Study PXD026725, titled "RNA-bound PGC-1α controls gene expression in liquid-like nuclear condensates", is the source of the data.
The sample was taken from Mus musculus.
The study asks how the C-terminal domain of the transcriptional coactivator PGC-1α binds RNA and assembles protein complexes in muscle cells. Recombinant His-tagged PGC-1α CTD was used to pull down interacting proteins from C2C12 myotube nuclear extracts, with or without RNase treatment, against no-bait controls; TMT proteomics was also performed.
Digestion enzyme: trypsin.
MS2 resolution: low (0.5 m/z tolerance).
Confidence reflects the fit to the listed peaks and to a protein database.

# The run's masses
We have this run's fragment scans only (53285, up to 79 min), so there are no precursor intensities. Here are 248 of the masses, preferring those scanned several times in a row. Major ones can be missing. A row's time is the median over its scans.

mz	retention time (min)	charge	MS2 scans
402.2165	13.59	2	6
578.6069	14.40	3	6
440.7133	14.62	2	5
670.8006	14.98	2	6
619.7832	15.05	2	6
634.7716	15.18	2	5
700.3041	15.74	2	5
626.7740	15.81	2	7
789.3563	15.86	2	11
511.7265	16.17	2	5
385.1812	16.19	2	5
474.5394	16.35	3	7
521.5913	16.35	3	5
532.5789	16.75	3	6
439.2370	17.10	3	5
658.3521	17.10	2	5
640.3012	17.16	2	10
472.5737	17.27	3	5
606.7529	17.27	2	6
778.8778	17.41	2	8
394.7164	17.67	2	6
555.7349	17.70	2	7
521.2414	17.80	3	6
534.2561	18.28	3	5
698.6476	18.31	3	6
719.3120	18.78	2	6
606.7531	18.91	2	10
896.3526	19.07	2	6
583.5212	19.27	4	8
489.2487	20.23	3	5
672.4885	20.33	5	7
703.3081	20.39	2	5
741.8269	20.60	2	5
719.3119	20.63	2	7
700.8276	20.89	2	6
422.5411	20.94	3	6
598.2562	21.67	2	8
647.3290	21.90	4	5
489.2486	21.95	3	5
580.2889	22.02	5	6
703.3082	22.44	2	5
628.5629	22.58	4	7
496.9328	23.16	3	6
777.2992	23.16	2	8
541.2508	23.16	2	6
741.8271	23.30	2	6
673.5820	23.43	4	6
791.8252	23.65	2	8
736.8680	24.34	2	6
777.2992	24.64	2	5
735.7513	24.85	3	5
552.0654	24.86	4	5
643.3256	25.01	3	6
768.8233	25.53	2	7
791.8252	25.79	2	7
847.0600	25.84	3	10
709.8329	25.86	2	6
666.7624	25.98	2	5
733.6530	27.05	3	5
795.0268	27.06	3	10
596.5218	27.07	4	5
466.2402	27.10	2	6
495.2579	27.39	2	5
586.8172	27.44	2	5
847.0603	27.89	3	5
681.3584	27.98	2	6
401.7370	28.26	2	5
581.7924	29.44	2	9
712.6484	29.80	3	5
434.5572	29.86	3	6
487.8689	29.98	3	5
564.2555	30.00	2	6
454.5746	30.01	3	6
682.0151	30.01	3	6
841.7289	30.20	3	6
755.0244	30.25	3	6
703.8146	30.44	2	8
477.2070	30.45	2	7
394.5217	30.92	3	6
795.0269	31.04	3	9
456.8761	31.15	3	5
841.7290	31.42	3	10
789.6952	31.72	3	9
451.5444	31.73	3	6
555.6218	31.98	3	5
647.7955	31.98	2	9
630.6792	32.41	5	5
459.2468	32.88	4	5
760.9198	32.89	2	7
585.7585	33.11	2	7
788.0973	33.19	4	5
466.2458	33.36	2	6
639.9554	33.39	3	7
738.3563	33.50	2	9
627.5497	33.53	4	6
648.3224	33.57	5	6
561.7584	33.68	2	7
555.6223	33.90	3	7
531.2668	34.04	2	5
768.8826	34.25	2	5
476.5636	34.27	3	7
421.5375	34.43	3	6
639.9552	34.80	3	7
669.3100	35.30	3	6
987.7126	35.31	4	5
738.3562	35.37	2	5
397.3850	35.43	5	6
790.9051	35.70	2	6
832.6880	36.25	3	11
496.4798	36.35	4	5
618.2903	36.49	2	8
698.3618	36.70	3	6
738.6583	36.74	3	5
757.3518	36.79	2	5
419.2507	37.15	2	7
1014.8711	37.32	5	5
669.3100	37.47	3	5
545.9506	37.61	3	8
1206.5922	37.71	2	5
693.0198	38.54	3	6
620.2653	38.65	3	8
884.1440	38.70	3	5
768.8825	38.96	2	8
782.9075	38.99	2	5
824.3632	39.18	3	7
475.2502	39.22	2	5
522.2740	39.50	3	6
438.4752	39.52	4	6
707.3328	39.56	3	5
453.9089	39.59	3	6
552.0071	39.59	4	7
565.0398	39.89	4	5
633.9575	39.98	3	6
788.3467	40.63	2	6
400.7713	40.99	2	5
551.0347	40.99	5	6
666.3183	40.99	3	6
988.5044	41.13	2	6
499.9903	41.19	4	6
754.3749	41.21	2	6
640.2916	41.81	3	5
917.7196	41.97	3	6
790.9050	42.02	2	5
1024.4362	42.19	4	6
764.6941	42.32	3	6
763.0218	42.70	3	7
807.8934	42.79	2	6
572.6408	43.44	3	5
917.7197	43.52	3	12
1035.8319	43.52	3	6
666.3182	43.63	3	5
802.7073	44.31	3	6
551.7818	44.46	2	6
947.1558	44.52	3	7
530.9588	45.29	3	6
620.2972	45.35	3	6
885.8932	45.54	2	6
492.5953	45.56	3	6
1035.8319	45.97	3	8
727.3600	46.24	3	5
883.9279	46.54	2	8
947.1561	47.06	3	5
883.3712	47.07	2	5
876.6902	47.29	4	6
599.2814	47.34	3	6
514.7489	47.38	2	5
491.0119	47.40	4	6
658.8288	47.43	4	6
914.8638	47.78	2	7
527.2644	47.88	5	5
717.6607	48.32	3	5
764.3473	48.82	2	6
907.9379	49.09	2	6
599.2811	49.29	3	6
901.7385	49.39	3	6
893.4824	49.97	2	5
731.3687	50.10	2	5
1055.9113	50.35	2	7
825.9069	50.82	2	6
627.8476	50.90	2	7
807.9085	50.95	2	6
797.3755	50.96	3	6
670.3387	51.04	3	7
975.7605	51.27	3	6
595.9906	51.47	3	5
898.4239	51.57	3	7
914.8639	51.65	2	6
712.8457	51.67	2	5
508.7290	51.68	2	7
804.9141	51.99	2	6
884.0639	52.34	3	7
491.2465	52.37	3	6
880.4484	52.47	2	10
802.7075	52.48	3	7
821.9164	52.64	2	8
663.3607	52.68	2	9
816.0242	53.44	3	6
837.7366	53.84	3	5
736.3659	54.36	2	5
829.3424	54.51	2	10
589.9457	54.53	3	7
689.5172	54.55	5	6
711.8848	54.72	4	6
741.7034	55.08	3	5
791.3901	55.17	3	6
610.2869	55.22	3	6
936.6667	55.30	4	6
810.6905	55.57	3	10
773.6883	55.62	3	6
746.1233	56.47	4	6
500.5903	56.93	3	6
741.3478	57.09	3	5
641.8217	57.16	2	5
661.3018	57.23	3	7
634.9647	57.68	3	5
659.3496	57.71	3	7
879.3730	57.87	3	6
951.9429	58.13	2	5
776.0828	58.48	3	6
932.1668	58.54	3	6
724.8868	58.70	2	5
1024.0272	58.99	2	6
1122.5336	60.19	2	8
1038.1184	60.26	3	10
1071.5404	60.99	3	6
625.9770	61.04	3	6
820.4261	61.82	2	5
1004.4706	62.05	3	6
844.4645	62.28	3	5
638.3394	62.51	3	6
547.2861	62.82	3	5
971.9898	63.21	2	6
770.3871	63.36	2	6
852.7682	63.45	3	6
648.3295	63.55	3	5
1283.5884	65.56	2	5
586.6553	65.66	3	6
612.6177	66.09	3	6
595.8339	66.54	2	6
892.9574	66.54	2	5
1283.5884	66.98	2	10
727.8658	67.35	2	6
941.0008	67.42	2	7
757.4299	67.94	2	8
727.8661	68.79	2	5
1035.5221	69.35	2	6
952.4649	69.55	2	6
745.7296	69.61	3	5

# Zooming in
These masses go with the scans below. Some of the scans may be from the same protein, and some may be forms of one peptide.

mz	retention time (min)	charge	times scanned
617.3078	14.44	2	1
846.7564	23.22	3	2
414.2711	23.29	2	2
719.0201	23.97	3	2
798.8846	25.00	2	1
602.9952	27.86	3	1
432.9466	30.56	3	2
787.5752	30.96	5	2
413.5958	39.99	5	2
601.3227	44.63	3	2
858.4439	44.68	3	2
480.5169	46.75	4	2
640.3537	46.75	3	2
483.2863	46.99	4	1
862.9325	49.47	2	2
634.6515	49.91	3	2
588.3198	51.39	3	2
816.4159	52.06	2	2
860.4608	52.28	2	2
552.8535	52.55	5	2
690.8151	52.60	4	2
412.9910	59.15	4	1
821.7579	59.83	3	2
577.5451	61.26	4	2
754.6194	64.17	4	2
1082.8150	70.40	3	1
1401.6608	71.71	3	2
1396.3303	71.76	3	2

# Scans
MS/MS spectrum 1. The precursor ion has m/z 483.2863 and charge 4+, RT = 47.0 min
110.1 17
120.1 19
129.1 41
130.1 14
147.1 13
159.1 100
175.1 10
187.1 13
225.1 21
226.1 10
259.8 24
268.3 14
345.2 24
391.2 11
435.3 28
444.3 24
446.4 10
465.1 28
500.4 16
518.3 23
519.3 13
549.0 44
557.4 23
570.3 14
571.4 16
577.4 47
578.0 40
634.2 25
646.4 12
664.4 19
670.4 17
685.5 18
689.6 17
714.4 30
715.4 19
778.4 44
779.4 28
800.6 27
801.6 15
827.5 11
Suggested sequence: HSPLTQLGPAKDKLVIGR [firm]
Source protein: Small ribosomal subunit protein bS1m (Mrps28, Q9CY16)
What each peak is:
110.1 17 H immonium
120.1 19 unknown
129.1 41 unknown
130.1 14 unknown
147.1 13 unknown
159.1 100 unknown
175.1 10 y1
187.1 13 unknown
225.1 21 b2
226.1 10 unknown
259.8 24 unknown
268.3 14 unknown
345.2 24 y3
391.2 11 unknown
435.3 28 b4
444.3 24 y4
446.4 10 unknown
465.1 28 y8^2+
500.4 16 y9^2+
518.3 23 b5-18
519.3 13 unknown
549.0 44 y10^2+
557.4 23 y5
570.3 14 unknown
571.4 16 unknown
577.4 47 y11^2+
578.0 40 unknown
634.2 25 y12^2+
646.4 12 b6-18
664.4 19 b6
670.4 17 unknown
685.5 18 y6
689.6 17 unknown
714.4 30 unknown
715.4 19 unknown
778.4 44 unknown
779.4 28 unknown
800.6 27 y7
801.6 15 y7 13C
827.5 11 unknown

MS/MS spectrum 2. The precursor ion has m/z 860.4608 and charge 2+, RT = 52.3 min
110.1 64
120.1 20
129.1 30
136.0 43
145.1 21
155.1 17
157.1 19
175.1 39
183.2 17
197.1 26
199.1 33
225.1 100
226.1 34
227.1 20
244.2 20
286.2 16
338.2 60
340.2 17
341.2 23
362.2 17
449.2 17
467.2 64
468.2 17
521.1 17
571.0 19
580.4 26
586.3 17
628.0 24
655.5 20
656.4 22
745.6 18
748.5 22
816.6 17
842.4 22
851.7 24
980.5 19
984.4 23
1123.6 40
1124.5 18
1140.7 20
Suggested sequence: SHLELPLEENLNRR [good]
Source protein: Coiled-coil domain-containing protein 124 (Ccdc124, Q9D8X2)
What each peak is:
110.1 64 H immonium
120.1 20 unknown
129.1 30 unknown
136.0 43 unknown
145.1 21 unknown
155.1 17 unknown
157.1 19 y1-18
175.1 39 y1
183.2 17 unknown
197.1 26 a2
199.1 33 unknown
225.1 100 b2
226.1 34 unknown
227.1 20 unknown
244.2 20 unknown
286.2 16 unknown
338.2 60 b3
340.2 17 unknown
341.2 23 unknown
362.2 17 unknown
449.2 17 b4-18
467.2 64 b4
468.2 17 b4 13C
521.1 17 unknown
571.0 19 y9^2+
580.4 26 b5
586.3 17 unknown
628.0 24 unknown
655.5 20 y5-17
656.4 22 unknown
745.6 18 unknown
748.5 22 y12^2+
816.6 17 unknown
842.4 22 unknown
851.7 24 precursor-18^2+
980.5 19 unknown
984.4 23 unknown
1123.6 40 y9-17
1124.5 18 y9-17 13C
1140.7 20 y9

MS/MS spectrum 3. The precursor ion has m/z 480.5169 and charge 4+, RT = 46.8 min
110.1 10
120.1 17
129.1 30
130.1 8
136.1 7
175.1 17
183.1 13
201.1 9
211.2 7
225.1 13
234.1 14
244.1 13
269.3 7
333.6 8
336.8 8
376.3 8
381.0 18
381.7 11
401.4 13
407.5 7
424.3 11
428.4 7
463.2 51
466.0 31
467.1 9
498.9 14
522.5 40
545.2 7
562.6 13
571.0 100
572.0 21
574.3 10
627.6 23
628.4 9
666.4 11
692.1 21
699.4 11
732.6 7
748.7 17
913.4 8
Relative to scan 2, the neutral mass is about 199.13 Da heavier. Shared peaks include that scan's y1, y9^2+ and y12^2+. Shifted by that mass: that scan's b2 to 424.3 (b4 here), b4 to 666.4 (b6 here).
Suggested sequence: AKSHLELPLEENLNRR [firm]
Source protein: Coiled-coil domain-containing protein 124 (Ccdc124, Q9D8X2)
What each peak is:
110.1 10 H immonium
120.1 17 unknown
129.1 30 unknown
130.1 8 unknown
136.1 7 unknown
175.1 17 y1
183.1 13 b2-17
201.1 9 unknown
211.2 7 unknown
225.1 13 unknown
234.1 14 unknown
244.1 13 unknown
269.3 7 unknown
333.6 8 b6^2+
336.8 8 y5^2+
376.3 8 unknown
381.0 18 y9^3+
381.7 11 unknown
401.4 13 y6^2+
407.5 7 unknown
424.3 11 b4
428.4 7 y3-17
463.2 51 unknown
466.0 31 y7^2+
467.1 9 unknown
498.9 14 unknown
522.5 40 y8^2+
545.2 7 y13^3+
562.6 13 unknown
571.0 100 y9^2+
572.0 21 unknown
574.3 10 y14^3+
627.6 23 y10^2+
628.4 9 unknown
666.4 11 b6
692.1 21 y11^2+
699.4 11 unknown
732.6 7 unknown
748.7 17 y12^2+
913.4 8 y7-17

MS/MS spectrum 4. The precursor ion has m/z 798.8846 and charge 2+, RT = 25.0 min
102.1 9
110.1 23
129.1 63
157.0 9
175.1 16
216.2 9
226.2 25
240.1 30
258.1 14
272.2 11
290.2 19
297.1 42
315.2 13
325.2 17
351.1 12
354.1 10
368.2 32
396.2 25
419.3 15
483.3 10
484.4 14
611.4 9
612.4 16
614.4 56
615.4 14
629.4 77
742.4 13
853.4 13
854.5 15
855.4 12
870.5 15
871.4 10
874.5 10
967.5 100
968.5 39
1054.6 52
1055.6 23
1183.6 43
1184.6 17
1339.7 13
Suggested sequence: EQGVESPGAQPASSPR [firm]
Source protein: Alpha-taxilin (Txlna, Q6PAM1)
What each peak is:
102.1 9 a1
110.1 23 unknown
129.1 63 unknown
157.0 9 y1-18
175.1 16 y1
216.2 9 unknown
226.2 25 unknown
240.1 30 b2-18
258.1 14 b2
272.2 11 y2
290.2 19 unknown
297.1 42 b3-18
315.2 13 b3
325.2 17 unknown
351.1 12 unknown
354.1 10 unknown
368.2 32 unknown
396.2 25 b4-18
419.3 15 unknown
483.3 10 unknown
484.4 14 y10^2+
611.4 9 unknown
612.4 16 b6-18
614.4 56 y6
615.4 14 y6 13C
629.4 77 unknown
742.4 13 y7
853.4 13 y9-17
854.5 15 unknown
855.4 12 b9
870.5 15 y9
871.4 10 y9 13C
874.5 10 unknown
967.5 100 y10
968.5 39 y10 13C
1054.6 52 y11
1055.6 23 y11 13C
1183.6 43 y12
1184.6 17 y12 13C
1339.7 13 y14

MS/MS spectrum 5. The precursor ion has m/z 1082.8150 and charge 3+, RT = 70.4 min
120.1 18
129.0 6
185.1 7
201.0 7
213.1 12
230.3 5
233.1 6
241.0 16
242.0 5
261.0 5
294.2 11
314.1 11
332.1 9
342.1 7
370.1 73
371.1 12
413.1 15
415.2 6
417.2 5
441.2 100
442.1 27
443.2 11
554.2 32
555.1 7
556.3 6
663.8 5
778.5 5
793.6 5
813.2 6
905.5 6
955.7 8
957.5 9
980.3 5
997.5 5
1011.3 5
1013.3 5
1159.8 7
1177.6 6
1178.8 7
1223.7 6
Suggested sequence: no peptide assigned

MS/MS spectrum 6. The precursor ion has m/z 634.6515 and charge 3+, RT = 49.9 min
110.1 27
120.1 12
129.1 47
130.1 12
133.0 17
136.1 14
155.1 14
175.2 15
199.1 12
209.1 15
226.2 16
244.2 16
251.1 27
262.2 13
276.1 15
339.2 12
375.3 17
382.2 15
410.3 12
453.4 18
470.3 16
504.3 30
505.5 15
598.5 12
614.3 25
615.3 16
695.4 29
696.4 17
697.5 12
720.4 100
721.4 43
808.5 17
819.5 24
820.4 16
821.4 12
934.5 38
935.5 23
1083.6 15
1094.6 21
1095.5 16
Suggested sequence: AKAAQPGALC(cam)DVSEELSR [firm]
Source protein: Alpha-taxilin (Txlna, Q6PAM1)
What each peak is:
110.1 27 unknown
120.1 12 unknown
129.1 47 unknown
130.1 12 unknown
133.0 17 unknown
136.1 14 b3^2+
155.1 14 unknown
175.2 15 y1
199.1 12 unknown
209.1 15 unknown
226.2 16 unknown
244.2 16 y2-18
251.1 27 unknown
262.2 13 y2
276.1 15 unknown
339.2 12 unknown
375.3 17 y3
382.2 15 unknown
410.3 12 y7^2+
453.4 18 b5-17
470.3 16 b5
504.3 30 y4
505.5 15 unknown
598.5 12 unknown
614.3 25 unknown
615.3 16 unknown
695.4 29 b8
696.4 17 b8 13C
697.5 12 unknown
720.4 100 y6
721.4 43 y6 13C
808.5 17 b9
819.5 24 y7
820.4 16 y7 13C
821.4 12 unknown
934.5 38 y8
935.5 23 y8 13C
1083.6 15 b11
1094.6 21 y9
1095.5 16 y9 13C

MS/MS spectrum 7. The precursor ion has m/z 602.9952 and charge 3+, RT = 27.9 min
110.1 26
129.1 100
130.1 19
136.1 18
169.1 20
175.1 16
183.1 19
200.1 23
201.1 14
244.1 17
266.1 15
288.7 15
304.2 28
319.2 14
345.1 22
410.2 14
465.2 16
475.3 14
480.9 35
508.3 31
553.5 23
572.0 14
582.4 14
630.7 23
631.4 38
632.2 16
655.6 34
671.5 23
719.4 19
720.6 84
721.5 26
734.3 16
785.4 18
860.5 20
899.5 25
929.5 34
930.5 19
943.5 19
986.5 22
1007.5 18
Suggested sequence: KAPAPPSKTPLAQTDER [good]
Source protein: Cordon-bleu protein-like 1 (Cobll1, Q3UMF0)
What each peak is:
110.1 26 unknown
129.1 100 unknown
130.1 19 unknown
136.1 18 unknown
169.1 20 unknown
175.1 16 y1
183.1 19 b2-17
200.1 23 b2
201.1 14 unknown
244.1 17 unknown
266.1 15 unknown
288.7 15 unknown
304.2 28 y2
319.2 14 unknown
345.1 22 unknown
410.2 14 unknown
465.2 16 b5 or y8^2+
475.3 14 unknown
480.9 35 y13^3+
508.3 31 unknown
553.5 23 unknown
572.0 14 unknown
582.4 14 unknown
630.7 23 unknown
631.4 38 b7-18
632.2 16 unknown
655.6 34 unknown
671.5 23 unknown
719.4 19 y6
720.6 84 y13^2+
721.5 26 unknown
734.3 16 unknown
785.4 18 unknown
860.5 20 b9-18
899.5 25 unknown
929.5 34 y8
930.5 19 y8 13C
943.5 19 unknown
986.5 22 unknown
1007.5 18 unknown

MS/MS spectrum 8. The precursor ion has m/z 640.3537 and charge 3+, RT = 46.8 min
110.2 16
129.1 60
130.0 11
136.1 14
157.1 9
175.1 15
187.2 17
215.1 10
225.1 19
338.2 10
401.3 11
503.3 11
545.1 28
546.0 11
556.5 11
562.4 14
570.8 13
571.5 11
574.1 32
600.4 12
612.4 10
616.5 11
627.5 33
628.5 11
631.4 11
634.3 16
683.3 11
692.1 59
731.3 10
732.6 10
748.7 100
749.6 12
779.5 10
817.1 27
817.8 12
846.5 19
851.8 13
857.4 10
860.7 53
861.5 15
The same neutral mass as scan 3, at another charge and at about the same time. Recurring here: that scan's y1, y6^2+, y9^2+, y10^2+, y11^2+, y12^2+, y13^3+ and y14^3+.
Suggested sequence: AKSHLELPLEENLNRR [firm]
Source protein: Coiled-coil domain-containing protein 124 (Ccdc124, Q9D8X2)
What each peak is:
110.2 16 H immonium
129.1 60 unknown
130.0 11 unknown
136.1 14 unknown
157.1 9 y1-18
175.1 15 y1
187.2 17 unknown
215.1 10 unknown
225.1 19 unknown
338.2 10 unknown
401.3 11 y6^2+
503.3 11 unknown
545.1 28 y13^3+
546.0 11 unknown
556.5 11 unknown
562.4 14 unknown
570.8 13 y9^2+
571.5 11 unknown
574.1 32 y14^3+
600.4 12 unknown
612.4 10 unknown
616.5 11 unknown
627.5 33 y10^2+
628.5 11 unknown
631.4 11 unknown
634.3 16 unknown
683.3 11 unknown
692.1 59 y11^2+
731.3 10 unknown
732.6 10 unknown
748.7 100 y12^2+
749.6 12 unknown
779.5 10 b7
817.1 27 y13^2+
817.8 12 unknown
846.5 19 unknown
851.8 13 unknown
857.4 10 unknown
860.7 53 y14^2+
861.5 15 unknown

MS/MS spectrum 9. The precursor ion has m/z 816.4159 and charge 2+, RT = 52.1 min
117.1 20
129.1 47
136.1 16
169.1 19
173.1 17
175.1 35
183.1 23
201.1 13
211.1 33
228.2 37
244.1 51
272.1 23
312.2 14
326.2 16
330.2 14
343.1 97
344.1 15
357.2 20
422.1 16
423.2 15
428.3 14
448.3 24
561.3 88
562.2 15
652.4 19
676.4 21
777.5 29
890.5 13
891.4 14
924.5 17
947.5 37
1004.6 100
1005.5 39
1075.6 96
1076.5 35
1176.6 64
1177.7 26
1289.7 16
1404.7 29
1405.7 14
Suggested sequence: VQDLTAGGITDIGSER [firm]
Source protein: Alpha-taxilin (Txlna, Q6PAM1)
What each peak is:
117.1 20 unknown
129.1 47 unknown
136.1 16 unknown
169.1 19 unknown
173.1 17 unknown
175.1 35 y1
183.1 23 unknown
201.1 13 unknown
211.1 33 b2-17
228.2 37 b2
244.1 51 unknown
272.1 23 unknown
312.2 14 unknown
326.2 16 b3-17
330.2 14 unknown
343.1 97 b3
344.1 15 unknown
357.2 20 unknown
422.1 16 unknown
423.2 15 unknown
428.3 14 a4
448.3 24 y4
561.3 88 y5
562.2 15 y5 13C
652.4 19 unknown
676.4 21 y6
777.5 29 y7
890.5 13 y8
891.4 14 unknown
924.5 17 unknown
947.5 37 y9
1004.6 100 y10
1005.5 39 y10 13C
1075.6 96 y11
1076.5 35 y11 13C
1176.6 64 y12
1177.7 26 y12 13C
1289.7 16 y13
1404.7 29 y14
1405.7 14 y14 13C

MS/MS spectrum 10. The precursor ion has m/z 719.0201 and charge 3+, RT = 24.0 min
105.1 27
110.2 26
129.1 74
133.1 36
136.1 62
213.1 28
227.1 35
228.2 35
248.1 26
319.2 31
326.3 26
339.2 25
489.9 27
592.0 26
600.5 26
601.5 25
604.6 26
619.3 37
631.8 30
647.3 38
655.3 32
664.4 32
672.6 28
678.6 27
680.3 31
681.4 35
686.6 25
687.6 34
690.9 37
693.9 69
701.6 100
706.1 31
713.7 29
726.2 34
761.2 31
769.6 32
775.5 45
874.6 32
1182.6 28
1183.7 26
Suggested sequence: ESC(cam)QISHNPDIVKEKENK [good]
Source protein: Cordon-bleu protein-like 1 (Cobll1, Q3UMF0)
What each peak is:
105.1 27 unknown
110.2 26 H immonium
129.1 74 y1-18
133.1 36 unknown
136.1 62 unknown
213.1 28 unknown
227.1 35 unknown
228.2 35 unknown
248.1 26 unknown
319.2 31 unknown
326.3 26 unknown
339.2 25 unknown
489.9 27 unknown
592.0 26 unknown
600.5 26 y10^2+
601.5 25 unknown
604.6 26 unknown
619.3 37 unknown
631.8 30 unknown
647.3 38 y5
655.3 32 unknown
664.4 32 unknown
672.6 28 unknown
678.6 27 unknown
680.3 31 unknown
681.4 35 unknown
686.6 25 unknown
687.6 34 unknown
690.9 37 b12^2+
693.9 69 unknown
701.6 100 unknown
706.1 31 unknown
713.7 29 unknown
726.2 34 y12^2+
761.2 31 unknown
769.6 32 y13^2+
775.5 45 y6
874.6 32 y7
1182.6 28 y10-17
1183.7 26 y10-17 13C

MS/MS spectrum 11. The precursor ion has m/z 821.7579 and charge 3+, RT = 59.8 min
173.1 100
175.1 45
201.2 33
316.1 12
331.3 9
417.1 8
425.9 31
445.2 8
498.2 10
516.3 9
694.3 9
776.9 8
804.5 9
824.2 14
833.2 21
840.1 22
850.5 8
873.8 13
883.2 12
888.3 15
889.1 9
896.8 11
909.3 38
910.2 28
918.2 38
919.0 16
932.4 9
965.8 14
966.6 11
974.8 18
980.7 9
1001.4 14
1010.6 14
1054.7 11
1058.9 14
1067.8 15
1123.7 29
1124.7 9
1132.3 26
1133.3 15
Suggested sequence: TVEDAIAVLSVAEEADRHPERR [firm]
Source protein: Coiled-coil domain-containing protein 124 (Ccdc124, Q9D8X2)
What each peak is:
173.1 100 a2
175.1 45 y1
201.2 33 b2
316.1 12 unknown
331.3 9 y2
417.1 8 unknown
425.9 31 y6^2+
445.2 8 b4
498.2 10 b5-18
516.3 9 b5
694.3 9 y5
776.9 8 unknown
804.5 9 unknown
824.2 14 unknown
833.2 21 y14^2+
840.1 22 unknown
850.5 8 y6
873.8 13 unknown
883.2 12 unknown
888.3 15 unknown
889.1 9 unknown
896.8 11 unknown
909.3 38 y16-18^2+
910.2 28 unknown
918.2 38 y16^2+
919.0 16 unknown
932.4 9 unknown
965.8 14 unknown
966.6 11 unknown
974.8 18 y17^2+
980.7 9 unknown
1001.4 14 unknown
1010.6 14 unknown
1054.7 11 unknown
1058.9 14 unknown
1067.8 15 y19^2+
1123.7 29 unknown
1124.7 9 unknown
1132.3 26 y20^2+
1133.3 15 unknown

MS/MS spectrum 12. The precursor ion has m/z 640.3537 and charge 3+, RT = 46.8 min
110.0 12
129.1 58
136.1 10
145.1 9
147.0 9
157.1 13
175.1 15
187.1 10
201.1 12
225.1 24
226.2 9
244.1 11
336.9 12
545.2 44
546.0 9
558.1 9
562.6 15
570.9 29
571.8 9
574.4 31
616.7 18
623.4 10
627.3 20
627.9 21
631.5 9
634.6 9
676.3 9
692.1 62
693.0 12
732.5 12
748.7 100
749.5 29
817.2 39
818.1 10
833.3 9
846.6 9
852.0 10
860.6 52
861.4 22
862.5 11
Same precursor as scan 8 and at about the same time. Recurring here: that scan's y9^2+, y10^2+, y11^2+, y12^2+, y13^2+, y13^3+, y14^2+ and y14^3+.
Suggested sequence: AKSHLELPLEENLNRR [firm]
Source protein: Coiled-coil domain-containing protein 124 (Ccdc124, Q9D8X2)
What each peak is:
110.0 12 H immonium
129.1 58 unknown
136.1 10 unknown
145.1 9 unknown
147.0 9 unknown
157.1 13 y1-18
175.1 15 y1
187.1 10 unknown
201.1 12 unknown
225.1 24 unknown
226.2 9 unknown
244.1 11 unknown
336.9 12 y5^2+
545.2 44 y13^3+
546.0 9 unknown
558.1 9 unknown
562.6 15 unknown
570.9 29 y9^2+
571.8 9 unknown
574.4 31 y14^3+
616.7 18 unknown
623.4 10 unknown
627.3 20 y10^2+
627.9 21 unknown
631.5 9 unknown
634.6 9 precursor-18^3+
676.3 9 unknown
692.1 62 y11^2+
693.0 12 unknown
732.5 12 unknown
748.7 100 y12^2+
749.5 29 unknown
817.2 39 y13^2+
818.1 10 unknown
833.3 9 unknown
846.6 9 unknown
852.0 10 unknown
860.6 52 y14^2+
861.4 22 unknown
862.5 11 unknown

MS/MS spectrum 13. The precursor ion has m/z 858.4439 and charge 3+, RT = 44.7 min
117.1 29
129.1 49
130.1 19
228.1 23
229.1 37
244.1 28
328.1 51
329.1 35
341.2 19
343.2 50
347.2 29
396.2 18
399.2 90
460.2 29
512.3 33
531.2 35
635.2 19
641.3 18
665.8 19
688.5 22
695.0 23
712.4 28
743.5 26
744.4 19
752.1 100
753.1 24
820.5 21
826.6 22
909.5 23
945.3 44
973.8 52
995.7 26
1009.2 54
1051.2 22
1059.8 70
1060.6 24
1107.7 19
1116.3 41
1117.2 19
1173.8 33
Suggested sequence: VQDLTAGGITDIGSERRPEATTASK [good]
Source protein: Alpha-taxilin (Txlna, Q6PAM1)
What each peak is:
117.1 29 unknown
129.1 49 y1-18
130.1 19 unknown
228.1 23 b2
229.1 37 unknown
244.1 28 unknown
328.1 51 unknown
329.1 35 unknown
341.2 19 unknown
343.2 50 b3
347.2 29 unknown
396.2 18 unknown
399.2 90 unknown
460.2 29 unknown
512.3 33 unknown
531.2 35 unknown
635.2 19 unknown
641.3 18 unknown
665.8 19 unknown
688.5 22 unknown
695.0 23 unknown
712.4 28 unknown
743.5 26 unknown
744.4 19 unknown
752.1 100 y14^2+
753.1 24 unknown
820.5 21 unknown
826.6 22 unknown
909.5 23 unknown
945.3 44 y18^2+
973.8 52 y19^2+
995.7 26 unknown
1009.2 54 y20^2+
1051.2 22 unknown
1059.8 70 y21^2+
1060.6 24 unknown
1107.7 19 unknown
1116.3 41 y22^2+
1117.2 19 unknown
1173.8 33 y23^2+

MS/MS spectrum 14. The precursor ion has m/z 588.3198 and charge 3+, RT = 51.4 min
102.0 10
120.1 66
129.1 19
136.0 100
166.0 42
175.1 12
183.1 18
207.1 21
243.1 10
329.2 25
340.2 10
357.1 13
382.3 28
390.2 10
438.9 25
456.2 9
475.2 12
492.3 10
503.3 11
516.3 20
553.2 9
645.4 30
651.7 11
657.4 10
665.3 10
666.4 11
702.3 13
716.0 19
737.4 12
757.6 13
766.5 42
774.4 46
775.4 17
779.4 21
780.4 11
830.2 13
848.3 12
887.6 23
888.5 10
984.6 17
Suggested sequence: AKSHLELPLEENLNR [firm]
Source protein: Coiled-coil domain-containing protein 124 (Ccdc124, Q9D8X2)
What each peak is:
102.0 10 unknown
120.1 66 unknown
129.1 19 unknown
136.0 100 unknown
166.0 42 unknown
175.1 12 y1
183.1 18 b2-17
207.1 21 unknown
243.1 10 unknown
329.2 25 unknown
340.2 10 unknown
357.1 13 unknown
382.3 28 unknown
390.2 10 b7^2+
438.9 25 b8^2+
456.2 9 unknown
475.2 12 unknown
492.3 10 unknown
503.3 11 unknown
516.3 20 y4
553.2 9 unknown
645.4 30 y5
651.7 11 unknown
657.4 10 unknown
665.3 10 unknown
666.4 11 b6
702.3 13 unknown
716.0 19 unknown
737.4 12 unknown
757.6 13 unknown
766.5 42 unknown
774.4 46 y6
775.4 17 y6 13C
779.4 21 b7
780.4 11 b7 13C
830.2 13 unknown
848.3 12 unknown
887.6 23 y7
888.5 10 y7 13C
984.6 17 y8

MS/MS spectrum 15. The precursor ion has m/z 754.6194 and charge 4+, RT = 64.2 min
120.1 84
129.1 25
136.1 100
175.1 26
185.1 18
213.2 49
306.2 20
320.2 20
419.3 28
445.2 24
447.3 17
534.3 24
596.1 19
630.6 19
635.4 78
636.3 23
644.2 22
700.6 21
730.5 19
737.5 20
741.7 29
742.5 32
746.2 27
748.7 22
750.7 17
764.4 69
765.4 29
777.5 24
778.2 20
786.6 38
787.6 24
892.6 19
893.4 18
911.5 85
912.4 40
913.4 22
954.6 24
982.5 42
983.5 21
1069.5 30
Suggested sequence: YRPTKNYLSYLTAPDYSAFETDIMR [firm]
Source protein: Pre-mRNA-splicing factor SPF27 (Bcas2, Q9D287)
What each peak is:
120.1 84 F immonium
129.1 25 unknown
136.1 100 Y immonium
175.1 26 y1
185.1 18 unknown
213.2 49 unknown
306.2 20 y2
320.2 20 b2
419.3 28 y3
445.2 24 unknown
447.3 17 unknown
534.3 24 y4
596.1 19 unknown
630.6 19 unknown
635.4 78 y5
636.3 23 y5 13C
644.2 22 unknown
700.6 21 b11^2+
730.5 19 unknown
737.5 20 unknown
741.7 29 unknown
742.5 32 unknown
746.2 27 unknown
748.7 22 unknown
750.7 17 unknown
764.4 69 y6
765.4 29 y6 13C
777.5 24 b13-18^2+
778.2 20 unknown
786.6 38 b13^2+
787.6 24 unknown
892.6 19 b15^2+
893.4 18 unknown
911.5 85 y7
912.4 40 y7 13C
913.4 22 unknown
954.6 24 unknown
982.5 42 y8
983.5 21 y8 13C
1069.5 30 y9

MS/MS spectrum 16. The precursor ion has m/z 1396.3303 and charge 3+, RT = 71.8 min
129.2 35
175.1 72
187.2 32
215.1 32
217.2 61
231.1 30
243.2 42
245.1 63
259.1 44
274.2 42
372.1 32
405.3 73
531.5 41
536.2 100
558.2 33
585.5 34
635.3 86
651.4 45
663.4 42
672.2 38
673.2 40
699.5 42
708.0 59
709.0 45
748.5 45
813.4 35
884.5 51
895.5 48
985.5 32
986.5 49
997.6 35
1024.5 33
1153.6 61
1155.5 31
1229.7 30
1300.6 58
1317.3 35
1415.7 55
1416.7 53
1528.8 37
Suggested sequence: MLGQTPTKEELDAIIEEVDEDGSGTIDFEEFLVMMVR [firm]
Source protein: Troponin C, skeletal muscle (Tnnc2, P20801)
What each peak is:
129.2 35 unknown
175.1 72 y1
187.2 32 unknown
215.1 32 unknown
217.2 61 a2
231.1 30 unknown
243.2 42 unknown
245.1 63 b2
259.1 44 unknown
274.2 42 y2
372.1 32 unknown
405.3 73 y3
531.5 41 unknown
536.2 100 y4
558.2 33 unknown
585.5 34 unknown
635.3 86 y5
651.4 45 unknown
663.4 42 unknown
672.2 38 unknown
673.2 40 unknown
699.5 42 unknown
708.0 59 b13^2+
709.0 45 unknown
748.5 45 y6
813.4 35 unknown
884.5 51 unknown
895.5 48 y7
985.5 32 unknown
986.5 49 b9
997.6 35 unknown
1024.5 33 y8
1153.6 61 y9
1155.5 31 unknown
1229.7 30 unknown
1300.6 58 y10
1317.3 35 unknown
1415.7 55 y11
1416.7 53 y11 13C
1528.8 37 y12

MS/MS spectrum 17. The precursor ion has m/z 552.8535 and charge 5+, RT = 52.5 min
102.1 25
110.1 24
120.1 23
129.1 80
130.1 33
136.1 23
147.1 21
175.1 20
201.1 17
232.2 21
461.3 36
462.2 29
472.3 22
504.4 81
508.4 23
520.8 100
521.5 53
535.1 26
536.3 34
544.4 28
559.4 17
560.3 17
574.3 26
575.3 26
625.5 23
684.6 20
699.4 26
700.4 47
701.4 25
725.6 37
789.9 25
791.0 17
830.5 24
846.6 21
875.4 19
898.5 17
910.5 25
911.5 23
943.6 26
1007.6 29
Suggested sequence: ASGEHVTEEEIESLMKDGDKNNDGR [firm]
Source protein: Troponin C, skeletal muscle (Tnnc2, P20801)
What each peak is:
102.1 25 unknown
110.1 24 H immonium
120.1 23 unknown
129.1 80 unknown
130.1 33 unknown
136.1 23 unknown
147.1 21 unknown
175.1 20 y1
201.1 17 unknown
232.2 21 y2
461.3 36 y4
462.2 29 unknown
472.3 22 unknown
504.4 81 unknown
508.4 23 unknown
520.8 100 unknown
521.5 53 unknown
535.1 26 b10^2+
536.3 34 unknown
544.4 28 unknown
559.4 17 unknown
560.3 17 unknown
574.3 26 unknown
575.3 26 unknown
625.5 23 y11^2+
684.6 20 unknown
699.4 26 unknown
700.4 47 unknown
701.4 25 unknown
725.6 37 y13^2+
789.9 25 y14^2+
791.0 17 unknown
830.5 24 unknown
846.6 21 y15^2+
875.4 19 y8
898.5 17 unknown
910.5 25 unknown
911.5 23 unknown
943.6 26 b17^2+
1007.6 29 unknown

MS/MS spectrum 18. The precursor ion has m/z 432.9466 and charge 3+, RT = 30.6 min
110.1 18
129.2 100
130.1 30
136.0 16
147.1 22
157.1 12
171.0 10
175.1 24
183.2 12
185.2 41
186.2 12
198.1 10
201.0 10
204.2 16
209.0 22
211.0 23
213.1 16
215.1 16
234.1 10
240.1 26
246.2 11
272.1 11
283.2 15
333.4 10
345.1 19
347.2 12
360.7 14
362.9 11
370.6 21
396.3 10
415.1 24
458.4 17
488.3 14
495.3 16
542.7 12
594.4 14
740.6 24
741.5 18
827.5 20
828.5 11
Suggested sequence: VLEKSPGKLVVK [firm]
Source protein: Methyl-CpG-binding protein 2 (Mecp2, Q9Z2D6)
What each peak is:
110.1 18 unknown
129.2 100 y1-18
130.1 30 unknown
136.0 16 unknown
147.1 22 y1
157.1 12 unknown
171.0 10 unknown
175.1 24 unknown
183.2 12 unknown
185.2 41 a2
186.2 12 unknown
198.1 10 unknown
201.0 10 unknown
204.2 16 unknown
209.0 22 unknown
211.0 23 unknown
213.1 16 b2
215.1 16 unknown
234.1 10 unknown
240.1 26 unknown
246.2 11 y2
272.1 11 unknown
283.2 15 unknown
333.4 10 unknown
345.1 19 y3
347.2 12 b7-18^2+
360.7 14 unknown
362.9 11 unknown
370.6 21 unknown
396.3 10 unknown
415.1 24 unknown
458.4 17 y4
488.3 14 unknown
495.3 16 unknown
542.7 12 y10^2+
594.4 14 unknown
740.6 24 y7
741.5 18 unknown
827.5 20 y8
828.5 11 y8 13C

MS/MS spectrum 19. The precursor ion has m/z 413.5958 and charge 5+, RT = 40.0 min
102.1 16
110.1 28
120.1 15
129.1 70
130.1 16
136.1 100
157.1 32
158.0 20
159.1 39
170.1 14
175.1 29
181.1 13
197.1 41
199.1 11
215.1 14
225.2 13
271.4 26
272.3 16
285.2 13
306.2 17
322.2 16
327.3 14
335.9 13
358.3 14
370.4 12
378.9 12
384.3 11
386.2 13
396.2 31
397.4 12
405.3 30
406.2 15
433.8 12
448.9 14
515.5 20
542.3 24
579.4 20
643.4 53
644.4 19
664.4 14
Suggested sequence: ELEDAYWKDEDKHVMR [firm]
Source protein: Coiled-coil domain-containing protein 124 (Ccdc124, Q9D8X2)
What each peak is:
102.1 16 a1
110.1 28 H immonium
120.1 15 unknown
129.1 70 unknown
130.1 16 unknown
136.1 100 Y immonium
157.1 32 y1-18
158.0 20 unknown
159.1 39 W immonium
170.1 14 unknown
175.1 29 y1
181.1 13 unknown
197.1 41 unknown
199.1 11 unknown
215.1 14 a2
225.2 13 b2-18
271.4 26 unknown
272.3 16 unknown
285.2 13 unknown
306.2 17 y2
322.2 16 unknown
327.3 14 unknown
335.9 13 y5^2+
358.3 14 unknown
370.4 12 unknown
378.9 12 unknown
384.3 11 unknown
386.2 13 unknown
396.2 31 unknown
397.4 12 unknown
405.3 30 y3
406.2 15 unknown
433.8 12 unknown
448.9 14 unknown
515.5 20 y8^2+
542.3 24 y4
579.4 20 y9^2+
643.4 53 unknown
644.4 19 unknown
664.4 14 unknown

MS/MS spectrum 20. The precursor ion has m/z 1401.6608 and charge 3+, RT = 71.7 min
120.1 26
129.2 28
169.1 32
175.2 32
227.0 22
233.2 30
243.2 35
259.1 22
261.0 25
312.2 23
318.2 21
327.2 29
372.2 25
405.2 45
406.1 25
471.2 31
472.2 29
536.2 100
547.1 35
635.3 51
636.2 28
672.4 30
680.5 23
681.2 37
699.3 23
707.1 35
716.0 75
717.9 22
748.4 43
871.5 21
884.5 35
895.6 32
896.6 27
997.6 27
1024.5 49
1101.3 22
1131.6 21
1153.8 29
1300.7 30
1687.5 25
Compared with scan 16, the neutral mass is about 15.99 Da heavier. Shared peaks include that scan's y1, y3, y4, y5, y6, y7, y8 and y10. Moved by the same mass, divided by the ion's charge: that scan's b2 to 261.0, b13^2+ to 716.0.
Suggested sequence: M(ox)LGQTPTKEELDAIIEEVDEDGSGTIDFEEFLVMMVR [good]
Source protein: Troponin C, skeletal muscle (Tnnc2, P20801)
What each peak is:
120.1 26 F immonium
129.2 28 unknown
169.1 32 unknown
175.2 32 y1
227.0 22 unknown
233.2 30 a2
243.2 35 b2-18
259.1 22 unknown
261.0 25 b2
312.2 23 unknown
318.2 21 y5^2+ or b3
327.2 29 unknown
372.2 25 unknown
405.2 45 y3
406.1 25 unknown
471.2 31 unknown
472.2 29 unknown
536.2 100 y4
547.1 35 b5
635.3 51 y5
636.2 28 y5 13C
672.4 30 unknown
680.5 23 b12^2+
681.2 37 unknown
699.3 23 unknown
707.1 35 unknown
716.0 75 b13^2+
717.9 22 unknown
748.4 43 y6
871.5 21 unknown
884.5 35 unknown
895.6 32 y7
896.6 27 unknown
997.6 27 unknown
1024.5 49 y8
1101.3 22 unknown
1131.6 21 b10
1153.8 29 y30^3+ or y9
1300.7 30 y10
1687.5 25 unknown

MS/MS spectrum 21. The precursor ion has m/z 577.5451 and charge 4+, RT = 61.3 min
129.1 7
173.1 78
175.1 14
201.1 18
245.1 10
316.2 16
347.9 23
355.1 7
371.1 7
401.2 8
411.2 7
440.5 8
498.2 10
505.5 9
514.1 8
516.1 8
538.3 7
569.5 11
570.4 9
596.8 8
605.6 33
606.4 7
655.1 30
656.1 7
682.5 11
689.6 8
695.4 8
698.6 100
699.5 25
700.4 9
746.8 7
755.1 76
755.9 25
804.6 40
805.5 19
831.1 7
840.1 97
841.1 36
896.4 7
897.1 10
Relative to scan 11, the neutral mass is about 156.10 Da lighter. Shared peaks include scan 11's b2, b5 and y1. Moved by the same mass, divided by the ion's charge: scan 11's y5 to 538.3 (y4 here), y6^2+ to 347.9 (y5^2+ here), y14^2+ to 755.1 (y13^2+ here), y16^2+ to 840.1 (y15^2+ here), y17^2+ to 896.4 (y16^2+ here).
Suggested sequence: TVEDAIAVLSVAEEADRHPER [firm]
Source protein: Coiled-coil domain-containing protein 124 (Ccdc124, Q9D8X2)
What each peak is:
129.1 7 unknown
173.1 78 a2
175.1 14 y1
201.1 18 b2
245.1 10 unknown
316.2 16 unknown
347.9 23 y5^2+
355.1 7 unknown
371.1 7 unknown
401.2 8 y3
411.2 7 unknown
440.5 8 unknown
498.2 10 b5-18
505.5 9 y8^2+
514.1 8 unknown
516.1 8 b5
538.3 7 y4
569.5 11 unknown
570.4 9 unknown
596.8 8 unknown
605.6 33 y10^2+
606.4 7 unknown
655.1 30 y11^2+
656.1 7 unknown
682.5 11 b7-18
689.6 8 unknown
695.4 8 unknown
698.6 100 y12^2+
699.5 25 unknown
700.4 9 unknown
746.8 7 unknown
755.1 76 y13^2+
755.9 25 unknown
804.6 40 y14^2+
805.5 19 unknown
831.1 7 y15-18^2+
840.1 97 y15^2+
841.1 36 unknown
896.4 7 y16^2+
897.1 10 unknown

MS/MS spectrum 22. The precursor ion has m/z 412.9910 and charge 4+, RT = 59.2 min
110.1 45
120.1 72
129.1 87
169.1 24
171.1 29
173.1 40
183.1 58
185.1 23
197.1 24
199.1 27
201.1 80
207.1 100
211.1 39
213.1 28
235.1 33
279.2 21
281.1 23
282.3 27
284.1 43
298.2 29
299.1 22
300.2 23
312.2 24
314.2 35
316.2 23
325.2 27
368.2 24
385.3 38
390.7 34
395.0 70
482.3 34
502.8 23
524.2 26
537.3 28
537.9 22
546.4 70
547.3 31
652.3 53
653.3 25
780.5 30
Suggested sequence: unassigned

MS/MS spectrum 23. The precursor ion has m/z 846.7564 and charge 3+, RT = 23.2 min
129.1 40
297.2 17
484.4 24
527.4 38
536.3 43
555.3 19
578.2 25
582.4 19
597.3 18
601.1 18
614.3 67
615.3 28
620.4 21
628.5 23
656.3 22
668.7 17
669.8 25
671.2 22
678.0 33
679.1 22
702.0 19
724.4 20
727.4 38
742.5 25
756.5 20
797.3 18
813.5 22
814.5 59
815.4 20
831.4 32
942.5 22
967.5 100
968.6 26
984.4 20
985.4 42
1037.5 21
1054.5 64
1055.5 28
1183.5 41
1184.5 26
Against scan 4, the neutral mass is about 941.49 Da heavier. Recurring here: scan 4's y6, y7, y10, y10^2+, y11 and y12.
Suggested sequence: RPEATTASKEQGVESPGAQPASSPR [firm]
Source protein: Alpha-taxilin (Txlna, Q6PAM1)
What each peak is:
129.1 40 a1
297.2 17 unknown
484.4 24 y10^2+
527.4 38 unknown
536.3 43 b10^2+
555.3 19 b5
578.2 25 unknown
582.4 19 unknown
597.3 18 y6-17
601.1 18 unknown
614.3 67 y6
615.3 28 y6 13C
620.4 21 unknown
628.5 23 unknown
656.3 22 b6
668.7 17 unknown
669.8 25 unknown
671.2 22 unknown
678.0 33 unknown
679.1 22 unknown
702.0 19 unknown
724.4 20 y7-18
727.4 38 b7
742.5 25 y7
756.5 20 b23^3+ or y23-18^3+
797.3 18 unknown
813.5 22 y8
814.5 59 b8
815.4 20 b8 13C
831.4 32 unknown
942.5 22 b9
967.5 100 y10
968.6 26 y10 13C
984.4 20 unknown
985.4 42 unknown
1037.5 21 y11-17
1054.5 64 y11
1055.5 28 y11 13C
1183.5 41 y12
1184.5 26 y12 13C

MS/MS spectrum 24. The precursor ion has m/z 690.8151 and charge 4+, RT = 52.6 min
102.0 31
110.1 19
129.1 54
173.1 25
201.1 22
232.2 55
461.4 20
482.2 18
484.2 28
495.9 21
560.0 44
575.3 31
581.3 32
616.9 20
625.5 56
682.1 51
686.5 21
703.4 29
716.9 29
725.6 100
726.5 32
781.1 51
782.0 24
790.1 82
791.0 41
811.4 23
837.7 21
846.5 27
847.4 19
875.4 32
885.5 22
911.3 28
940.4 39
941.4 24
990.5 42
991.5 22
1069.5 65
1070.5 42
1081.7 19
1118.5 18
Same neutral mass as scan 17, at another charge and at about the same time. The peaks in common include scan 17's y2, y4, y8, y11^2+, y13^2+, y14^2+ and y15^2+.
Suggested sequence: ASGEHVTEEEIESLMKDGDKNNDGR [firm]
Source protein: Troponin C, skeletal muscle (Tnnc2, P20801)
What each peak is:
102.0 31 unknown
110.1 19 H immonium
129.1 54 unknown
173.1 25 b4^2+
201.1 22 unknown
232.2 55 y2
461.4 20 y4
482.2 18 b5
484.2 28 y13^3+
495.9 21 y9^2+
560.0 44 y10^2+
575.3 31 y5
581.3 32 b6
616.9 20 unknown
625.5 56 y11^2+
682.1 51 y12^2+
686.5 21 precursor-18^4+
703.4 29 y6
716.9 29 unknown
725.6 100 y13^2+
726.5 32 unknown
781.1 51 unknown
782.0 24 unknown
790.1 82 y14^2+
791.0 41 unknown
811.4 23 b8
837.7 21 unknown
846.5 27 y15^2+
847.4 19 unknown
875.4 32 y8
885.5 22 unknown
911.3 28 y16^2+
940.4 39 b9
941.4 24 b9 13C
990.5 42 y9
991.5 22 y9 13C
1069.5 65 b10
1070.5 42 b10 13C
1081.7 19 y19-18^2+
1118.5 18 y10

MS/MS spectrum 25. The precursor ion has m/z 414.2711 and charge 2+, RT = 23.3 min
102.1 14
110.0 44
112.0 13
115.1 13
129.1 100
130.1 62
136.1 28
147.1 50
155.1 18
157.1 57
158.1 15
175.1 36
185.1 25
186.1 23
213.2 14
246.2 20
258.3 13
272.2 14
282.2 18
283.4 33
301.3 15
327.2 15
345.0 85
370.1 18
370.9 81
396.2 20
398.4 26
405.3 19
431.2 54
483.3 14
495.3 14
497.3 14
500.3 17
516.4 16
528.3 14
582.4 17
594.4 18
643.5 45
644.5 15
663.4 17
Suggested sequence: SPGKLVVK [firm]
Source protein: Methyl-CpG-binding protein 2 (Mecp2, Q9Z2D6)
What each peak is:
102.1 14 unknown
110.0 44 unknown
112.0 13 unknown
115.1 13 unknown
129.1 100 y1-18
130.1 62 unknown
136.1 28 unknown
147.1 50 y1
155.1 18 unknown
157.1 57 a2
158.1 15 unknown
175.1 36 unknown
185.1 25 b2
186.1 23 unknown
213.2 14 unknown
246.2 20 y2
258.3 13 unknown
272.2 14 unknown
282.2 18 unknown
283.4 33 unknown
301.3 15 unknown
327.2 15 y3-18
345.0 85 unknown
370.1 18 b4
370.9 81 y7^2+
396.2 20 unknown
398.4 26 unknown
405.3 19 precursor-18^2+
431.2 54 unknown
483.3 14 b5
495.3 14 unknown
497.3 14 unknown
500.3 17 unknown
516.4 16 unknown
528.3 14 unknown
582.4 17 b6
594.4 18 unknown
643.5 45 y6
644.5 15 y6 13C
663.4 17 b7-18

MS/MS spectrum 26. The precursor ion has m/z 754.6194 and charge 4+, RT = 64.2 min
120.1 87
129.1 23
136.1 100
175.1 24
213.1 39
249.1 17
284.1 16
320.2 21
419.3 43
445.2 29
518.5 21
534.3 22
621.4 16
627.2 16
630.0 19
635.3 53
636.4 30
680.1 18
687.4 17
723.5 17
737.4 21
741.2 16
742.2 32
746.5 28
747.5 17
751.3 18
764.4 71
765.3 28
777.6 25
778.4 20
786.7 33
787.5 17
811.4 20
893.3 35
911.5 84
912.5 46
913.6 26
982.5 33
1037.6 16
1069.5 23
The same precursor as scan 15 and at about the same time. The peaks in common include scan 15's y1, y3, y4, y5, y6, y7, y8 and y9.
Suggested sequence: YRPTKNYLSYLTAPDYSAFETDIMR [firm]
Source protein: Pre-mRNA-splicing factor SPF27 (Bcas2, Q9D287)
What each peak is:
120.1 87 F immonium
129.1 23 unknown
136.1 100 Y immonium
175.1 24 y1
213.1 39 unknown
249.1 17 unknown
284.1 16 unknown
320.2 21 b2
419.3 43 y3
445.2 29 unknown
518.5 21 unknown
534.3 22 y4
621.4 16 unknown
627.2 16 unknown
630.0 19 unknown
635.3 53 y5
636.4 30 unknown
680.1 18 unknown
687.4 17 unknown
723.5 17 unknown
737.4 21 unknown
741.2 16 unknown
742.2 32 b12-18^2+
746.5 28 unknown
747.5 17 unknown
751.3 18 unknown
764.4 71 y6
765.3 28 y6 13C
777.6 25 b13-18^2+
778.4 20 unknown
786.7 33 b13^2+
787.5 17 unknown
811.4 20 unknown
893.3 35 unknown
911.5 84 y7
912.5 46 y7 13C
913.6 26 unknown
982.5 33 y8
1037.6 16 unknown
1069.5 23 y9

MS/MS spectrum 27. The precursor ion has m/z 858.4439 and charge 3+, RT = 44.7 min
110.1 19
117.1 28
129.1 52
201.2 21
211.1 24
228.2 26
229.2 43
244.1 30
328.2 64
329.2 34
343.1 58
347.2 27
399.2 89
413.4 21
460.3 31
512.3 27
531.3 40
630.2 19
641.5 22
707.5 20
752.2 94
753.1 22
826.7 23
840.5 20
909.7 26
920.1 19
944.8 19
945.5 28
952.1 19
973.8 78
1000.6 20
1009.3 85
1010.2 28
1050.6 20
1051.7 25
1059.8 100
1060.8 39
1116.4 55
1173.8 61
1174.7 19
The same precursor as scan 13 and at about the same time. Recurring here: that scan's b2, b3, y14^2+, y19^2+, y20^2+, y21^2+ and y23^2+.
Suggested sequence: VQDLTAGGITDIGSERRPEATTASK [good]
Source protein: Alpha-taxilin (Txlna, Q6PAM1)
What each peak is:
110.1 19 unknown
117.1 28 unknown
129.1 52 y1-18
201.2 21 unknown
211.1 24 b2-17
228.2 26 b2
229.2 43 unknown
244.1 30 unknown
328.2 64 unknown
329.2 34 unknown
343.1 58 b3
347.2 27 unknown
399.2 89 unknown
413.4 21 unknown
460.3 31 unknown
512.3 27 unknown
531.3 40 unknown
630.2 19 unknown
641.5 22 unknown
707.5 20 y7
752.2 94 y14^2+
753.1 22 unknown
826.7 23 unknown
840.5 20 unknown
909.7 26 unknown
920.1 19 unknown
944.8 19 y18^2+
945.5 28 unknown
952.1 19 unknown
973.8 78 y19^2+
1000.6 20 unknown
1009.3 85 y20^2+
1010.2 28 unknown
1050.6 20 y21-18^2+
1051.7 25 unknown
1059.8 100 y21^2+
1060.8 39 unknown
1116.4 55 y10 or y22^2+
1173.8 61 y23^2+
1174.7 19 unknown

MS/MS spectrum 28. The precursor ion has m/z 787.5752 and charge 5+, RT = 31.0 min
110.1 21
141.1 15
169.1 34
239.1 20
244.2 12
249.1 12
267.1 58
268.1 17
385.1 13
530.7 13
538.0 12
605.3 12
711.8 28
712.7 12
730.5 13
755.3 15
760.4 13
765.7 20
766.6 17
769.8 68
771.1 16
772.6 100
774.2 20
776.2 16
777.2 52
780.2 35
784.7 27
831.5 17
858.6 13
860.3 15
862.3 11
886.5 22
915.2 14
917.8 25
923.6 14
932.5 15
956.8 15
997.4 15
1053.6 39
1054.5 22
Suggested sequence: HEPLQPSAHHSAEPAEAGKAETSESSGSAPAVPEASASPK [good]
Source protein: Methyl-CpG-binding protein 2 (Mecp2, Q9Z2D6)
What each peak is:
110.1 21 H immonium
141.1 15 unknown
169.1 34 unknown
239.1 20 a2 or b4^2+
244.2 12 y2
249.1 12 b2-18
267.1 58 b2
268.1 17 unknown
385.1 13 unknown
530.7 13 unknown
538.0 12 unknown
605.3 12 b5
711.8 28 unknown
712.7 12 unknown
730.5 13 unknown
755.3 15 unknown
760.4 13 unknown
765.7 20 unknown
766.6 17 unknown
769.8 68 unknown
771.1 16 unknown
772.6 100 unknown
774.2 20 unknown
776.2 16 unknown
777.2 52 unknown
780.2 35 unknown
784.7 27 unknown
831.5 17 b24^3+
858.6 13 unknown
860.3 15 b8 or b16^2+
862.3 11 unknown
886.5 22 unknown
915.2 14 unknown
917.8 25 unknown
923.6 14 unknown
932.5 15 unknown
956.8 15 unknown
997.4 15 b9
1053.6 39 y11
1054.5 22 y11 13C

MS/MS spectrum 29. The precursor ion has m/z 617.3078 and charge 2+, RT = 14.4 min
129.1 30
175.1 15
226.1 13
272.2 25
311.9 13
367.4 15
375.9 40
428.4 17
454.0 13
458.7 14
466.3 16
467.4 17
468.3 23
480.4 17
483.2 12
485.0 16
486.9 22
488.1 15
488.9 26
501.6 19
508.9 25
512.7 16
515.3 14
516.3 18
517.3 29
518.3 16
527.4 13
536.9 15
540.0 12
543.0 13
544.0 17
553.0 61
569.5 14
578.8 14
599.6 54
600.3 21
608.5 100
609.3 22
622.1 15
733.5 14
Suggested sequence: EAGPEGAHGRPR [firm]
Source protein: Alpha-taxilin (Txlna, Q6PAM1)
What each peak is:
129.1 30 unknown
175.1 15 y1
226.1 13 unknown
272.2 25 y2
311.9 13 unknown
367.4 15 unknown
375.9 40 y7^2+
428.4 17 y3
454.0 13 unknown
458.7 14 unknown
466.3 16 b5-18
467.4 17 unknown
468.3 23 y4-17
480.4 17 unknown
483.2 12 unknown
485.0 16 unknown
486.9 22 unknown
488.1 15 unknown
488.9 26 y9^2+
501.6 19 unknown
508.9 25 unknown
512.7 16 unknown
515.3 14 unknown
516.3 18 unknown
517.3 29 y10^2+
518.3 16 unknown
527.4 13 unknown
536.9 15 unknown
540.0 12 unknown
543.0 13 unknown
544.0 17 unknown
553.0 61 y11^2+
569.5 14 unknown
578.8 14 unknown
599.6 54 unknown
600.3 21 unknown
608.5 100 precursor-18^2+
609.3 22 unknown
622.1 15 unknown
733.5 14 unknown

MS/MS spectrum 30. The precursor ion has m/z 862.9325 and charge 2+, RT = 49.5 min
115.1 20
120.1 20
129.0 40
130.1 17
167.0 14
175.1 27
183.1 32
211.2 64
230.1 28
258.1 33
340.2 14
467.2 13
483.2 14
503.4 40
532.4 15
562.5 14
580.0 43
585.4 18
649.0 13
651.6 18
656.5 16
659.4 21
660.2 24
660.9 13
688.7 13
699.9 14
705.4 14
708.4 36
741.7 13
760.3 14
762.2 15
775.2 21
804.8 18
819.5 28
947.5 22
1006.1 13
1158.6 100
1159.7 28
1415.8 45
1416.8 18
Suggested sequence: LPVPC(cam)PNQC(cam)GVGTVAR [firm]
Source protein: TNF receptor-associated factor 4 (Traf4, Q61382)
What each peak is:
115.1 20 unknown
120.1 20 unknown
129.0 40 unknown
130.1 17 unknown
167.0 14 unknown
175.1 27 y1
183.1 32 a2
211.2 64 b2
230.1 28 unknown
258.1 33 unknown
340.2 14 unknown
467.2 13 unknown
483.2 14 unknown
503.4 40 y5
532.4 15 unknown
562.5 14 unknown
580.0 43 y11^2+
585.4 18 y6-17
649.0 13 unknown
651.6 18 unknown
656.5 16 unknown
659.4 21 y7
660.2 24 y12^2+
660.9 13 unknown
688.7 13 unknown
699.9 14 unknown
705.4 14 unknown
708.4 36 y13^2+
741.7 13 unknown
760.3 14 unknown
762.2 15 unknown
775.2 21 unknown
804.8 18 unknown
819.5 28 y8
947.5 22 y9
1006.1 13 unknown
1158.6 100 y11
1159.7 28 y11 13C
1415.8 45 y13
1416.8 18 y13 13C

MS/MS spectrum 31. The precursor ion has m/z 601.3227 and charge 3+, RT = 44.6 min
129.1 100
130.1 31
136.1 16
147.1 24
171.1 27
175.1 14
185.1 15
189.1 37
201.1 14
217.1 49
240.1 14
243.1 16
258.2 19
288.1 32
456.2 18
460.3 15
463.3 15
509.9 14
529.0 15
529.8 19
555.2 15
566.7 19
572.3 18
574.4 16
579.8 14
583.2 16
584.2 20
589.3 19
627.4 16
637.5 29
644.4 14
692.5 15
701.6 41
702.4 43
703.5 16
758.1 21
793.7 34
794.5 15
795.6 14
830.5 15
Suggested sequence: not identified

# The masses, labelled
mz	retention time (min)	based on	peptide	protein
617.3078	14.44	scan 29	EAGPEGAHGRPR	Txlna
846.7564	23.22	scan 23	RPEATTASKEQGVESPGAQPASSPR	Txlna
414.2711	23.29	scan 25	SPGKLVVK	Mecp2
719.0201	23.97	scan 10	ESC(cam)QISHNPDIVKEKENK	Cobll1
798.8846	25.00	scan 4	EQGVESPGAQPASSPR	Txlna
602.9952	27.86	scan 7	KAPAPPSKTPLAQTDER	Cobll1
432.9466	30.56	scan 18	VLEKSPGKLVVK	Mecp2
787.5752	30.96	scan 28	HEPLQPSAHHSAEPAEAGKAETSESSGSAPAVPEASASPK	Mecp2
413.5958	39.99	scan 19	ELEDAYWKDEDKHVMR	Ccdc124
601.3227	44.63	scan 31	unknown	-
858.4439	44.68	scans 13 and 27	VQDLTAGGITDIGSERRPEATTASK	Txlna
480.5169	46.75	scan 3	AKSHLELPLEENLNRR	Ccdc124
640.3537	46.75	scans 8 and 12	AKSHLELPLEENLNRR	Ccdc124
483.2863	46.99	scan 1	HSPLTQLGPAKDKLVIGR	Mrps28
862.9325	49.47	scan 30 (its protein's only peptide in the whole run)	LPVPC(cam)PNQC(cam)GVGTVAR	Traf4 (rests on one peptide)
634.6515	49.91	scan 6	AKAAQPGALC(cam)DVSEELSR	Txlna
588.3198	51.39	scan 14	AKSHLELPLEENLNR	Ccdc124
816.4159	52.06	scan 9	VQDLTAGGITDIGSER	Txlna
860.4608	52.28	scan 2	SHLELPLEENLNRR	Ccdc124
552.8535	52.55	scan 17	ASGEHVTEEEIESLMKDGDKNNDGR	Tnnc2
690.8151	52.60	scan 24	ASGEHVTEEEIESLMKDGDKNNDGR	Tnnc2
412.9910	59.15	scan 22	unknown	-
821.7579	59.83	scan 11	TVEDAIAVLSVAEEADRHPERR	Ccdc124
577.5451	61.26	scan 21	TVEDAIAVLSVAEEADRHPER	Ccdc124
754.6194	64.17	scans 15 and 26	YRPTKNYLSYLTAPDYSAFETDIMR	Bcas2
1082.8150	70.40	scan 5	unknown	-
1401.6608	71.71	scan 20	M(ox)LGQTPTKEELDAIIEEVDEDGSGTIDFEEFLVMMVR	Tnnc2
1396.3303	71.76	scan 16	MLGQTPTKEELDAIIEEVDEDGSGTIDFEEFLVMMVR	Tnnc2

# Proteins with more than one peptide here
- Scans 2, 3, 8, 11, 12, 14, 19 and 21: 6 peptides of Coiled-coil domain-containing protein 124 (Ccdc124, Q9D8X2). These scans cover residues 33-48, 115-130 and 141-162 of its 217 residues.
- Scans 4, 6, 9, 13, 23, 27 and 29: 6 peptides of Alpha-taxilin (Txlna, Q6PAM1). These scans cover residues 24-35, 59-76 and 485-525 of its 554 residues.
- Scans 7 and 10: 2 peptides of Cordon-bleu protein-like 1 (Cobll1, Q3UMF0). These scans cover residues 265-282 and 403-419 of its 1273 residues.
- Scans 16, 17, 20 and 24: 2 peptides of Troponin C, skeletal muscle (Tnnc2, P20801). These scans cover residues 46-82 and 122-146 of its 160 residues.
- Scans 18, 25 and 28: 3 peptides of Methyl-CpG-binding protein 2 (Mecp2, Q9Z2D6). These scans cover residues 43-82 and 212-223 of its 484 residues.